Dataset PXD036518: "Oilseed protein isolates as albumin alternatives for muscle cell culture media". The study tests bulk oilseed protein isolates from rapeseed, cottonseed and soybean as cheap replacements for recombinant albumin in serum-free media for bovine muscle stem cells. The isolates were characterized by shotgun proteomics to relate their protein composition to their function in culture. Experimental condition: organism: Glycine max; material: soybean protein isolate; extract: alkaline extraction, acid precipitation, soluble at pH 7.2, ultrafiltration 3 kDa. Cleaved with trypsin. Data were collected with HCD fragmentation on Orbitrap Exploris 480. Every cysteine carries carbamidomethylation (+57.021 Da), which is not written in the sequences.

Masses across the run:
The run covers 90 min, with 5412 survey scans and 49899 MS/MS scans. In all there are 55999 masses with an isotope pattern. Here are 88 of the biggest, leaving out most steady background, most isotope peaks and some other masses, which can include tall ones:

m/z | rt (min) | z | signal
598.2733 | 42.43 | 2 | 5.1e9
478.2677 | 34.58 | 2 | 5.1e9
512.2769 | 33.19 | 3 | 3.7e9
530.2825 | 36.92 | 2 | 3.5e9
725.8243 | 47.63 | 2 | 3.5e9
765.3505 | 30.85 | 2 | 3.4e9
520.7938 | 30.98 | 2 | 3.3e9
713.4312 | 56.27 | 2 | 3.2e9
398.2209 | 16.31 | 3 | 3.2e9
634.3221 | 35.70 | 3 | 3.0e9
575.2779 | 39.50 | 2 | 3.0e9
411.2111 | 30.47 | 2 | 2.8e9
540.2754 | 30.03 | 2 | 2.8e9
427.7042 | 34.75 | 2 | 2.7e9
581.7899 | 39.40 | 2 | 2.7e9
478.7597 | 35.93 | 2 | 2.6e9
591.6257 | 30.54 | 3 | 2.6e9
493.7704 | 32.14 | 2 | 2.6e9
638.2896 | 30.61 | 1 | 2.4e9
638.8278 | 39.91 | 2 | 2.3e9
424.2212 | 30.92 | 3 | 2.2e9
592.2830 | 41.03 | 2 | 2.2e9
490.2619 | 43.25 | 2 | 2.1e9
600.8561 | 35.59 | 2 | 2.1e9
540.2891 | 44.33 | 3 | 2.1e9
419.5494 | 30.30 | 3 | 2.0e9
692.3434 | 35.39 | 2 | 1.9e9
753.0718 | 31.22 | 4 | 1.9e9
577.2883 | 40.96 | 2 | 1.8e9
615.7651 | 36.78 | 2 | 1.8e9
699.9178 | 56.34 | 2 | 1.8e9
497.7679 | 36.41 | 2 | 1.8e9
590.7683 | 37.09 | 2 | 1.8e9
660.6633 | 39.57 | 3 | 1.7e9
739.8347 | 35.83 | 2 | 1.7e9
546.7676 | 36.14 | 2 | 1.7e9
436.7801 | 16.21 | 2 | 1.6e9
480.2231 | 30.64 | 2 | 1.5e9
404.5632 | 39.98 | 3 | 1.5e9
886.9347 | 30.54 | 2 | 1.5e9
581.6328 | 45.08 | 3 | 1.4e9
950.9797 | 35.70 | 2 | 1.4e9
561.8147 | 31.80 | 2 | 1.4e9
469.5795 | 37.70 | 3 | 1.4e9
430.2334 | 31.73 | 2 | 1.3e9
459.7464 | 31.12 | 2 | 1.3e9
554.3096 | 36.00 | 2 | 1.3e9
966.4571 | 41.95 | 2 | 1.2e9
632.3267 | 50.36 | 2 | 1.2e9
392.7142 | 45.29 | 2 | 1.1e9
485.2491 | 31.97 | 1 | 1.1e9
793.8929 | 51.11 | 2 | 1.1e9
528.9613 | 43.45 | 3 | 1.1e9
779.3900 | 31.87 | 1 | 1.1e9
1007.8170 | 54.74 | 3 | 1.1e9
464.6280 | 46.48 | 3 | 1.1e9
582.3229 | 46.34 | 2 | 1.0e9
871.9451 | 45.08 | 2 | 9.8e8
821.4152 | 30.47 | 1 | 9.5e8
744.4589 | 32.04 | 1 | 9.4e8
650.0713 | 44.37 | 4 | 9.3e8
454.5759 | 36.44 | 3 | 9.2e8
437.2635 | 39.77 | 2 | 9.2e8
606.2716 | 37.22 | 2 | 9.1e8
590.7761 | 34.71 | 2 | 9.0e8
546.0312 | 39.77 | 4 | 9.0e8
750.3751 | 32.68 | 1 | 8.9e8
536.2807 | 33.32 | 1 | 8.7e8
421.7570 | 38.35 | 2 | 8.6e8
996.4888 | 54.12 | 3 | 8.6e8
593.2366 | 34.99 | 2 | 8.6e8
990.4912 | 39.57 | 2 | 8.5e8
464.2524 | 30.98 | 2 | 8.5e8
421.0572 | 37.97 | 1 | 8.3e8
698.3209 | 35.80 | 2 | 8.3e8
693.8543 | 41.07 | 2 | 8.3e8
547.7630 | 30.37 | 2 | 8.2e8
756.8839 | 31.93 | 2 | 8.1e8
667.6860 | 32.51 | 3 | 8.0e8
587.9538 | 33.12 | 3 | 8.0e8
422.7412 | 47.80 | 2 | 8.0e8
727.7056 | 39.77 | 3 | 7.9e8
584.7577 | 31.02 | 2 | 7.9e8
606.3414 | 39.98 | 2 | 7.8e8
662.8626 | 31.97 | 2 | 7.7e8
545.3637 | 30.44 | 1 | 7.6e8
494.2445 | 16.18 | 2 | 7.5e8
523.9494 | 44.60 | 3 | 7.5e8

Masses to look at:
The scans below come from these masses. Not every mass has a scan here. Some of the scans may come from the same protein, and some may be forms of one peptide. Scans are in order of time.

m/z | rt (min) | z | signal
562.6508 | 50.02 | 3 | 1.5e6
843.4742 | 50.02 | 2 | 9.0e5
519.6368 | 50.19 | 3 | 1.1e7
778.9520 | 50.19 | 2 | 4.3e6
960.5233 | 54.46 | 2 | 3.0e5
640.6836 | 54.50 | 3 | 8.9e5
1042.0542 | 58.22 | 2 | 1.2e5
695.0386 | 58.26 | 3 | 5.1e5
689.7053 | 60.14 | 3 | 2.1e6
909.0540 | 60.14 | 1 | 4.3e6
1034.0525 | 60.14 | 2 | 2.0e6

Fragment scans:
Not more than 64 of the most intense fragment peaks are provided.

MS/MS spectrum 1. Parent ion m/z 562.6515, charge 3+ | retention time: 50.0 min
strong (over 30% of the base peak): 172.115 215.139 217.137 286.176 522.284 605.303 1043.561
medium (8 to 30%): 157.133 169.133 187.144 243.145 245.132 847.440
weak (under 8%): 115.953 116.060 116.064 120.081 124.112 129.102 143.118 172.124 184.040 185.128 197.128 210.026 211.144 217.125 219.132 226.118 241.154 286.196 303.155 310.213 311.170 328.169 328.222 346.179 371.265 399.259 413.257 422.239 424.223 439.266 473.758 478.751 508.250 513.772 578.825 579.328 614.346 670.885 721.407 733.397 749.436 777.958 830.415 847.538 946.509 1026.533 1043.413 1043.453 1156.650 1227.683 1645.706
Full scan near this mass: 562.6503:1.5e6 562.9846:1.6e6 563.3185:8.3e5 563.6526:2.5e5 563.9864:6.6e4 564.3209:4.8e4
Call: MITLAIPVNKPGRFE
ID confidence: very strong
Source protein: Beta-conglycinin alpha' subunit (CG-1, P11827)
Assignments:
  217.137 a2+
  1043.561 y9+
  522.284 y9++
  286.176 internal-TLA
  605.303 y5+
  215.139 internal-IT
  187.144 internal-IT-CO
  245.132 b2+
  847.440 y7+
  169.133 internal-PV-CO
  157.133 internal-LA-CO
  243.145 internal-NK
  346.179 b3+
  579.328 y10++ M+1
  197.128 internal-PV
  311.170 internal-PVN
  946.509 y8+
  1227.683 y11+
  721.407 y13++
  185.128 internal-LA
  578.825 y10++
  1026.533 y9-NH3+
  439.266 internal-PVNK
  399.259 internal-ITLA
  614.346 y11++
  226.118 y3++
  733.397 y6+
  328.169 b3-H2O+
  1156.650 y10+
  310.213 internal-IPV
  670.885 y12++
  513.772 y9-NH3++
  473.758 y8++
  424.223 y7++
  211.144 internal-IP
  303.155 y5++
  120.081 immonium F
  777.958 y14++
  830.415 y7-NH3+
  508.250 y4+
  328.222 internal-ITL

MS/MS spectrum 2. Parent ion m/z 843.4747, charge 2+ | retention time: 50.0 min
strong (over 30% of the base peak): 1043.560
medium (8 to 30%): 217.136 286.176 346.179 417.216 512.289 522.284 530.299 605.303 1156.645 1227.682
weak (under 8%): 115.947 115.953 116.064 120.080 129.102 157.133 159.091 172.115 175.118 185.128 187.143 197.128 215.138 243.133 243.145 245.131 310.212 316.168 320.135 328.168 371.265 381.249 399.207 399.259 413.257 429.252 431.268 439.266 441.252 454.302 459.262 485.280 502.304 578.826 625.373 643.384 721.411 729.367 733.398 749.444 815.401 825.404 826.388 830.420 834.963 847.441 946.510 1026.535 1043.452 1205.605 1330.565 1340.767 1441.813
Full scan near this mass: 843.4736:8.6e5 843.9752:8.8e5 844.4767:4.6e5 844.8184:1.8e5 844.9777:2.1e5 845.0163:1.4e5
Same neutral mass as scan 1, in a different charge state and at about the same time. Recurring here: that scan's y7+, y8+, y9+, y9++, y10+, y10++, y11+ and y13++.
Call: MITLAIPVNKPGRFE
ID confidence: very strong
Source protein: Beta-conglycinin alpha' subunit (CG-1, P11827)
Assignments:
  1043.560 y9+
  530.299 b5+
  1156.645 y10+
  1227.682 y11+
  346.179 b3+
  522.284 y9++
  512.289 b5-H2O+
  605.303 y5+
  217.136 a2+
  286.176 internal-TLA
  245.131 b2+
  1441.813 y13+
  328.168 b3-H2O+
  441.252 b4-H2O+
  399.259 internal-ITLA
  459.262 b4+
  215.138 internal-IT
  1026.535 y9-NH3+
  502.304 a5+
  1340.767 y12+
  578.826 y10++
  847.441 y7+
  721.411 y13++
  643.384 b6+
  625.373 b6-H2O+
  439.266 internal-PVNK
  946.510 y8+
  120.080 immonium F
  431.268 a4+
  733.398 y6+
  157.133 internal-LA-CO
  187.143 internal-IT-CO
  381.249 internal-AIPV
  243.145 internal-NK
  185.128 internal-LA
  310.212 internal-IPV
  830.420 y7-NH3+
  197.128 internal-PV
  834.963 precursor-NH3++

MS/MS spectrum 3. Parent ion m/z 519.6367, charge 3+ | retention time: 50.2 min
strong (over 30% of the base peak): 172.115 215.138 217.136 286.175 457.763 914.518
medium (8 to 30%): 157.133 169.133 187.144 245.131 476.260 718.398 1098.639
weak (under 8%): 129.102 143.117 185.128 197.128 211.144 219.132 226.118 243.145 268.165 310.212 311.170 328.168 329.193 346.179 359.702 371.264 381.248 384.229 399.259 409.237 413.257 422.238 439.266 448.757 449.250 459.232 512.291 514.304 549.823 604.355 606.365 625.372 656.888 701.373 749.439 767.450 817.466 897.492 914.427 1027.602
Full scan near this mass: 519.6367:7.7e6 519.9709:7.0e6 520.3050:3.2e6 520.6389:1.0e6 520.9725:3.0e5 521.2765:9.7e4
Compared with scan 1, this peptide measures about 129.04 Da lighter. The peaks in common include that scan's b2+ and b3+. Moved by the same mass, divided by the ion's charge: scan 1's y5+ to 476.260 (y4+ here), y6+ to 604.355 (y5+ here), y7+ to 718.398 (y6+ here), y7++ to 359.702 (y6++ here), y8+ to 817.466 (y7+ here).
Call: MITLAIPVNKPGRF
ID confidence: very strong
Source protein: Beta-conglycinin alpha' subunit (CG-1, P11827)
Assignments:
  914.518 y8+
  217.136 a2+
  457.763 y8++
  286.175 internal-TLA
  215.138 internal-IT
  187.144 internal-IT-CO
  476.260 y4+
  718.398 y6+
  245.131 b2+
  169.133 internal-PV-CO
  1098.639 y10+
  157.133 internal-LA-CO
  197.128 internal-PV
  514.304 y9++
  817.466 y7+
  185.128 internal-LA
  399.259 internal-ITLA
  897.492 y8-NH3+
  346.179 b3+
  604.355 y5+
  1027.602 y9+
  656.888 y12++
  439.266 internal-PVNK
  311.170 internal-PVN
  243.145 internal-NK
  328.168 b3-H2O+
  549.823 y10++
  359.702 y6++
  310.212 internal-IPV
  606.365 y11++
  449.250 y8-NH3++
  409.237 y7++
  625.372 b6-H2O+
  268.165 internal-TLA-H2O
  381.248 internal-AIPV
  701.373 y6-NH3+
  459.232 y4-NH3+
  211.144 internal-IP
  512.291 b5-H2O+

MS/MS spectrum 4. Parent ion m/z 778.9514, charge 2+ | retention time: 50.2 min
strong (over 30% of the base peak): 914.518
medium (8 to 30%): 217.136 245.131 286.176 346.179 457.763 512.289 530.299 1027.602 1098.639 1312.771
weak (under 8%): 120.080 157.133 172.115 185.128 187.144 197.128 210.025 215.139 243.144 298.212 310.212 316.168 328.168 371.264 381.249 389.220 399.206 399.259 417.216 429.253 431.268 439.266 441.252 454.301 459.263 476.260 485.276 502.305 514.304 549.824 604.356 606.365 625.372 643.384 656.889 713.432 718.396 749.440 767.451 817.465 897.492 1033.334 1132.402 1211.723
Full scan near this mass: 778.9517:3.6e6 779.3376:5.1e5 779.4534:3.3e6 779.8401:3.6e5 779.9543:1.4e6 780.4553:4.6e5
Same neutral mass as scan 3, at another charge and at about the same time. Recurring here: scan 3's y8+, y8++, y9+, y9++, y10+, y10++, y11++ and y12++.
Call: MITLAIPVNKPGRF
ID confidence: very strong
Source protein: Beta-conglycinin alpha' subunit (CG-1, P11827)
Assignments:
  914.518 y8+
  1098.639 y10+
  1027.602 y9+
  530.299 b5+
  217.136 a2+
  1312.771 y12+
  346.179 b3+
  286.176 internal-TLA
  457.763 y8++
  512.289 b5-H2O+
  245.131 b2+
  328.168 b3-H2O+
  476.260 y4+
  1211.723 y11+
  399.259 internal-ITLA
  441.252 b4-H2O+
  215.139 internal-IT
  656.889 y12++
  897.492 y8-NH3+
  459.263 b4+
  502.305 a5+
  718.396 y6+
  514.304 y9++
  439.266 internal-PVNK
  817.465 y7+
  185.128 internal-LA
  604.356 y5+
  187.144 internal-IT-CO
  625.372 b6-H2O+
  431.268 a4+
  643.384 b6+
  381.249 internal-AIPV
  157.133 internal-LA-CO
  310.212 internal-IPV
  243.144 internal-NK
  606.365 y11++
  298.212 internal-LAI
  713.432 y13++
  197.128 internal-PV
  549.824 y10++
  120.080 immonium F

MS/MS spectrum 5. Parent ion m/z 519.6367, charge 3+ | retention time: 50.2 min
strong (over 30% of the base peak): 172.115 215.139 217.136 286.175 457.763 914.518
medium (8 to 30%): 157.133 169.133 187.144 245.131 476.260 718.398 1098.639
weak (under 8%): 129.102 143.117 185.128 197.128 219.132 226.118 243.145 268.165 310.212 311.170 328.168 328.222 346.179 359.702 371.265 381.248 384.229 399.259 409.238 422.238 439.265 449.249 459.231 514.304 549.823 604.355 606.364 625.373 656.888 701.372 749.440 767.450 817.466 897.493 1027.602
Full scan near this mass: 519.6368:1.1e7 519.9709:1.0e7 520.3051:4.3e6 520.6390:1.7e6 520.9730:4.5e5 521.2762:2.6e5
The same precursor as scan 3 and at about the same time. The peaks in common include that scan's y8+, y8++, y9+, y9++, y10+, y10++, y11++ and y12++.
Call: MITLAIPVNKPGRF
ID confidence: very strong
Source protein: Beta-conglycinin alpha' subunit (CG-1, P11827)
Assignments:
  914.518 y8+
  217.136 a2+
  286.175 internal-TLA
  457.763 y8++
  215.139 internal-IT
  187.144 internal-IT-CO
  476.260 y4+
  718.398 y6+
  245.131 b2+
  1098.639 y10+
  157.133 internal-LA-CO
  169.133 internal-PV-CO
  514.304 y9++
  817.466 y7+
  197.128 internal-PV
  185.128 internal-LA
  604.355 y5+
  399.259 internal-ITLA
  346.179 b3+
  897.493 y8-NH3+
  1027.602 y9+
  328.168 b3-H2O+
  243.145 internal-NK
  439.265 internal-PVNK
  311.170 internal-PVN
  656.888 y12++
  310.212 internal-IPV
  549.823 y10++
  606.364 y11++
  449.249 y8-NH3++
  359.702 y6++
  625.373 b6-H2O+
  409.238 y7++
  268.165 internal-TLA-H2O
  701.372 y6-NH3+
  381.248 internal-AIPV
  459.231 y4-NH3+
  328.222 internal-ITL

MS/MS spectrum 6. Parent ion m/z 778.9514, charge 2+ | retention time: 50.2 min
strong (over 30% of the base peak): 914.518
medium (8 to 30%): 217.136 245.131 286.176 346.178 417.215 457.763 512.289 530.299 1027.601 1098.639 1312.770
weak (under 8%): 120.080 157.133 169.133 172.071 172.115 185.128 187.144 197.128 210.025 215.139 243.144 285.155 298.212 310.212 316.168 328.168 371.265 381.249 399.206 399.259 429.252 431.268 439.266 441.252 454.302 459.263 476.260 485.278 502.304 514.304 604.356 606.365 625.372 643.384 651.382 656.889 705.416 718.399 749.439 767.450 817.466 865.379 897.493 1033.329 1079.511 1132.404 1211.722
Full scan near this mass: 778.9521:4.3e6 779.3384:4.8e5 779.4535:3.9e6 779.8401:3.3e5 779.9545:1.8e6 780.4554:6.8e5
Same precursor as scan 4 and at about the same time. Shared peaks include scan 4's y8++, y9+, y9++, y10+, y11+, y11++, y12+ and y12++.
Call: MITLAIPVNKPGRF
ID confidence: very strong
Source protein: Beta-conglycinin alpha' subunit (CG-1, P11827)
Assignments:
  914.518 y8+
  1098.639 y10+
  1027.601 y9+
  530.299 b5+
  217.136 a2+
  1312.770 y12+
  346.178 b3+
  286.176 internal-TLA
  245.131 b2+
  512.289 b5-H2O+
  457.763 y8++
  328.168 b3-H2O+
  1211.722 y11+
  476.260 y4+
  441.252 b4-H2O+
  399.259 internal-ITLA
  459.263 b4+
  215.139 internal-IT
  502.304 a5+
  897.493 y8-NH3+
  656.889 y12++
  718.399 y6+
  514.304 y9++
  817.466 y7+
  439.266 internal-PVNK
  185.128 internal-LA
  187.144 internal-IT-CO
  625.372 b6-H2O+
  431.268 a4+
  606.365 y11++
  604.356 y5+
  643.384 b6+
  381.249 internal-AIPV
  120.080 immonium F
  298.212 internal-LAI
  157.133 internal-LA-CO
  169.133 internal-PV-CO
  197.128 internal-PV
  243.144 internal-NK
  310.212 internal-IPV

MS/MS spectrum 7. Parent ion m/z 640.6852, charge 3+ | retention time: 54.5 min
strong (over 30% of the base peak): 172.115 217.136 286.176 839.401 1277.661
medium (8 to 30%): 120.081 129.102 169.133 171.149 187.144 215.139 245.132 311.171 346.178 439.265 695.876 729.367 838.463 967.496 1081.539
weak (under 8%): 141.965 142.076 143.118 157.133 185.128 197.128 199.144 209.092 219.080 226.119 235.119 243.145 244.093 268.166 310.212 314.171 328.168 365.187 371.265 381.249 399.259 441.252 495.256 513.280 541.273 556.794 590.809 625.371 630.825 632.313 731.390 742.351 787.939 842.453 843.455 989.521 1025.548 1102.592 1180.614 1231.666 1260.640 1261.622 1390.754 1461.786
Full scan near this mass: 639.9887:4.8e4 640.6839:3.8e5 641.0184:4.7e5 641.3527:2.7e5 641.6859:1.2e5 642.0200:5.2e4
Against scan 2, this peptide measures about 234.10 Da heavier. Shared peaks include that scan's b2+ and b3+. Moved by the same mass: that scan's y5+ to 839.401 (y7+ here), y6+ to 967.496 (y8+ here), y7+ to 1081.539 (y9+ here), y8+ to 1180.614 (y10+ here), y9+ to 1277.661 (y11+ here).
Call: MITLAIPVNKPGRFESF
ID confidence: very strong
Source protein: Beta-conglycinin alpha' subunit (CG-1, P11827)
Assignments:
  217.136 a2+
  1277.661 y11+
  839.401 y7+
  286.176 internal-TLA
  215.139 internal-IT
  245.132 b2+
  187.144 internal-IT-CO
  1081.539 y9+
  169.133 internal-PV-CO
  439.265 internal-PVNK
  695.876 y12++
  346.178 b3+
  838.463 y15++
  311.171 internal-PVN
  120.081 immonium F
  967.496 y8+
  157.133 internal-LA-CO
  197.128 internal-PV
  328.168 b3-H2O+
  243.145 internal-NK
  731.390 y13++
  1260.640 y11-NH3+
  185.128 internal-LA
  1180.614 y10+
  399.259 internal-ITLA
  787.939 y14++
  630.825 y11-NH3++
  1461.786 y13+
  590.809 y10++
  541.273 y9++
  310.212 internal-IPV
  1390.754 y12+
  268.166 internal-TLA-H2O
  381.249 internal-AIPV
  441.252 b4-H2O+
  742.351 y6+
  625.371 b6-H2O+

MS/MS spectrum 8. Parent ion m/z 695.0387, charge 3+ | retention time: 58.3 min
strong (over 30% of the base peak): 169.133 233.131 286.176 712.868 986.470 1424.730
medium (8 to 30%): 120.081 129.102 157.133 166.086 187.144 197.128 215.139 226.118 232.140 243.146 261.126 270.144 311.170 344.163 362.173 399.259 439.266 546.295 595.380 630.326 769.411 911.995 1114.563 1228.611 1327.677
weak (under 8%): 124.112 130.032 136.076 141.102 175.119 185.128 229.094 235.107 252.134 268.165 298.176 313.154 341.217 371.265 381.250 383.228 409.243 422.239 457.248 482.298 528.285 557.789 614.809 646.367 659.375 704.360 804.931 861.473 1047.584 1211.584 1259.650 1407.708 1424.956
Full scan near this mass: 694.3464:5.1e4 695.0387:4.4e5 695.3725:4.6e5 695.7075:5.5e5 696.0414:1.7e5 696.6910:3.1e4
Call: M[Oxidation]ITLAIPVNKPGRFESFF
ID confidence: very strong
Source protein: Beta-conglycinin alpha' subunit (CG-1, P11827)
Assignments:
  233.131 a2+
  986.470 y8+
  1424.730 y12+
  712.868 y12++
  286.176 internal-TLA
  120.081 immonium F
  215.139 internal-IT
  261.126 b2+
  197.128 b2-CH4SO+
  1228.611 y10+
  311.170 internal-PVN
  439.266 internal-PVNK
  362.173 b3+
  344.163 b3-H2O+
  911.995 y16++
  243.146 internal-NK
  595.380 b6-CH4SO+
  546.295 b5+
  769.411 y13++
  187.144 internal-IT-CO
  166.086 y1+
  157.133 internal-LA-CO
  1114.563 y9+
  399.259 internal-ITLA
  1327.677 y11+
  861.473 y15++
  614.809 y10++
  804.931 y14++
  185.128 internal-LA
  298.176 b3-CH4SO+
  482.298 b5-CH4SO+
  268.165 internal-TLA-H2O
  457.248 b4-H2O+
  1407.708 y12-NH3+
  704.360 y12-NH3++
  528.285 b5-H2O+
  1211.584 y10-NH3+
  557.789 y9++
  659.375 b6+
  313.154 y2+
  235.107 internal-SF
  381.250 internal-AIPV

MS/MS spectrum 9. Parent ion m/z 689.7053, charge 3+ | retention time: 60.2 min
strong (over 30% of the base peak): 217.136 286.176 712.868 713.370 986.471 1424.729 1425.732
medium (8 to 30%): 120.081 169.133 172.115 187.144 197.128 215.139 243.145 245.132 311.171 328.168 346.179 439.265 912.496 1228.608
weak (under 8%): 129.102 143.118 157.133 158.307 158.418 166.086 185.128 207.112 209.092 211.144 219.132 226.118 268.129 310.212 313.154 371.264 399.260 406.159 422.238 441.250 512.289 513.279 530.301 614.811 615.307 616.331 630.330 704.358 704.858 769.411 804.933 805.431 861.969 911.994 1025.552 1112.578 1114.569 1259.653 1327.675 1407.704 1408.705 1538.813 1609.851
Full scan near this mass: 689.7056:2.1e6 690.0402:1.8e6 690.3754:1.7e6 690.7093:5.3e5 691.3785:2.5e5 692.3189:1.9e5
Relative to scan 8, this peptide measures about 16.00 Da lighter. The peaks in common include that scan's y10+, y10++, y11+, y12+, y12++, y13++, y14++ and y16++. Moved by the same mass: scan 8's b2+ to 245.132, b3+ to 346.179, b5+ to 530.301.
Call: MITLAIPVNKPGRFESFF
ID confidence: very strong
Source protein: Beta-conglycinin alpha' subunit (CG-1, P11827)
Assignments:
  217.136 a2+
  1425.732 y12+ M+1
  286.176 internal-TLA
  1424.729 y12+
  986.471 y8+
  713.370 y12++ M+1
  712.868 y12++
  215.139 internal-IT
  245.132 b2+
  187.144 internal-IT-CO
  120.081 immonium F
  169.133 internal-PV-CO
  1228.608 y10+
  346.179 b3+
  243.145 internal-NK
  328.168 b3-H2O+
  311.171 internal-PVN
  197.128 internal-PV
  912.496 y16++ M+1
  439.265 internal-PVNK
  157.133 internal-LA-CO
  1114.569 y9+
  769.411 y13++
  166.086 y1+
  399.260 internal-ITLA
  911.994 y16++
  185.128 internal-LA
  1327.675 y11+
  1408.705 y12-NH3+ M+1
  805.431 y14++ M+1
  704.858 y12-NH3++ M+1
  310.212 internal-IPV
  704.358 y12-NH3++
  1407.704 y12-NH3+
  615.307 y10++ M+1
  614.811 y10++
  530.301 b5+
  441.250 b4-H2O+
  512.289 b5-H2O+
  804.933 y14++
  313.154 y2+
  211.144 internal-IP

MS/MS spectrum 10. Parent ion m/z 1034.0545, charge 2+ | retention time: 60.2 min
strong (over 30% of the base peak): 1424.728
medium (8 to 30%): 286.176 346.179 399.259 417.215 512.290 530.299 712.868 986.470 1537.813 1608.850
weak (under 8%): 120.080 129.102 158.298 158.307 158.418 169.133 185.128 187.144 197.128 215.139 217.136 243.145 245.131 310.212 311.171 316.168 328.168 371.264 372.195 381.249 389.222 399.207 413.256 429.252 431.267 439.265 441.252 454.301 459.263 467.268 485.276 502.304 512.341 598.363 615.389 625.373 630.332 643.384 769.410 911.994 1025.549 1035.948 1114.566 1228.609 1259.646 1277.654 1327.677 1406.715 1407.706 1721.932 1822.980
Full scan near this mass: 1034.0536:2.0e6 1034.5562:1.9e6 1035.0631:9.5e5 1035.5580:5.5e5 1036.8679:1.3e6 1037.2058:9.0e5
The same neutral mass as scan 9, in a different charge state and at about the same time. Shared peaks include that scan's y8+, y9+, y10+, y11+, y12+, y12++, y13++ and y16++.
Call: MITLAIPVNKPGRFESFF
ID confidence: very strong
Source protein: Beta-conglycinin alpha' subunit (CG-1, P11827)
Assignments:
  1424.728 y12+
  530.299 b5+
  986.470 y8+
  712.868 y12++
  512.290 b5-H2O+
  346.179 b3+
  1537.813 y13+
  286.176 internal-TLA
  399.259 internal-ITLA
  1608.850 y14+
  441.252 b4-H2O+
  459.263 b4+
  502.304 a5+
  217.136 a2+
  328.168 b3-H2O+
  245.131 b2+
  1407.706 y12-NH3+
  1228.609 y10+
  439.265 internal-PVNK
  215.139 internal-IT
  1114.566 y9+
  625.373 b6-H2O+
  1025.549 precursor-NH3++
  643.384 b6+
  769.410 y13++
  911.994 y16++
  1327.677 y11+
  243.145 internal-NK
  381.249 internal-AIPV
  1822.980 y16+
  311.171 internal-PVN
  1721.932 y15+
  431.267 a4+
  615.389 a6+
  187.144 internal-IT-CO
  197.128 internal-PV
  169.133 internal-PV-CO
  1406.715 y12-H2O+
  120.080 immonium F
  185.128 internal-LA
  310.212 internal-IPV

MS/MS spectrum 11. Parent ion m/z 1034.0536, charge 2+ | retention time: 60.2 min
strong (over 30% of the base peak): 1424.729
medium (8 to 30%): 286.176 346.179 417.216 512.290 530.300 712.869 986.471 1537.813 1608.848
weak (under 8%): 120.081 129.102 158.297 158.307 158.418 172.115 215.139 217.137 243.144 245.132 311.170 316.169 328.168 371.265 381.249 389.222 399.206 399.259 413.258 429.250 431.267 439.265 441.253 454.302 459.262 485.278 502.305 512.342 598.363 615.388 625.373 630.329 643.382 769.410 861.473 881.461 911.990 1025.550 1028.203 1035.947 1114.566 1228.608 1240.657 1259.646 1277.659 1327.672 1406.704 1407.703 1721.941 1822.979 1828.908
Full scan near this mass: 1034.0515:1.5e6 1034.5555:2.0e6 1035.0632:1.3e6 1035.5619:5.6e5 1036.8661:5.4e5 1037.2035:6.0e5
Same neutral mass as scan 9, in a different charge state and at about the same time. Recurring here: scan 9's y8+, y9+, y10+, y11+, y12+, y12++, y13++ and y16++.
Call: MITLAIPVNKPGRFESFF
ID confidence: very strong
Source protein: Beta-conglycinin alpha' subunit (CG-1, P11827)
Assignments:
  1424.729 y12+
  530.300 b5+
  986.471 y8+
  712.869 y12++
  1537.813 y13+
  512.290 b5-H2O+
  346.179 b3+
  286.176 internal-TLA
  1608.848 y14+
  399.259 internal-ITLA
  441.253 b4-H2O+
  502.305 a5+
  217.137 a2+
  459.262 b4+
  245.132 b2+
  1407.703 y12-NH3+
  328.168 b3-H2O+
  1228.608 y10+
  439.265 internal-PVNK
  769.410 y13++
  215.139 internal-IT
  1114.566 y9+
  1025.550 precursor-NH3++
  1822.979 y16+
  625.373 b6-H2O+
  643.382 b6+
  1327.672 y11+
  911.990 y16++
  381.249 internal-AIPV
  431.267 a4+
  311.170 internal-PVN
  1721.941 y15+
  243.144 internal-NK
  120.081 immonium F
  615.388 a6+
  861.473 y15++

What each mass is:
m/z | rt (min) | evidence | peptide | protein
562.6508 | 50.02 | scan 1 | MITLAIPVNKPGRFE | CG-1
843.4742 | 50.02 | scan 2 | MITLAIPVNKPGRFE | CG-1
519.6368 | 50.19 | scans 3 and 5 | MITLAIPVNKPGRF | CG-1
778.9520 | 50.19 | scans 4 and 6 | MITLAIPVNKPGRF | CG-1
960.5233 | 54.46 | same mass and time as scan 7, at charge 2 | MITLAIPVNKPGRFESF | CG-1
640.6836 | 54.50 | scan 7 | MITLAIPVNKPGRFESF | CG-1
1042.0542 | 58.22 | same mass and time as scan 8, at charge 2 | M[Oxidation]ITLAIPVNKPGRFESFF | CG-1
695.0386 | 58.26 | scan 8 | M[Oxidation]ITLAIPVNKPGRFESFF | CG-1
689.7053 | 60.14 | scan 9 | MITLAIPVNKPGRFESFF | CG-1
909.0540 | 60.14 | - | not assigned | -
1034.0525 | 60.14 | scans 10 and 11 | MITLAIPVNKPGRFESFF | CG-1

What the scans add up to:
- Scans 1, 2, 3, 4, 5, 6, 7, 8, 9, 10 and 11: 4 peptides of Beta-conglycinin alpha' subunit (CG-1, P11827). These scans cover residues 322-339 of its 621 residues.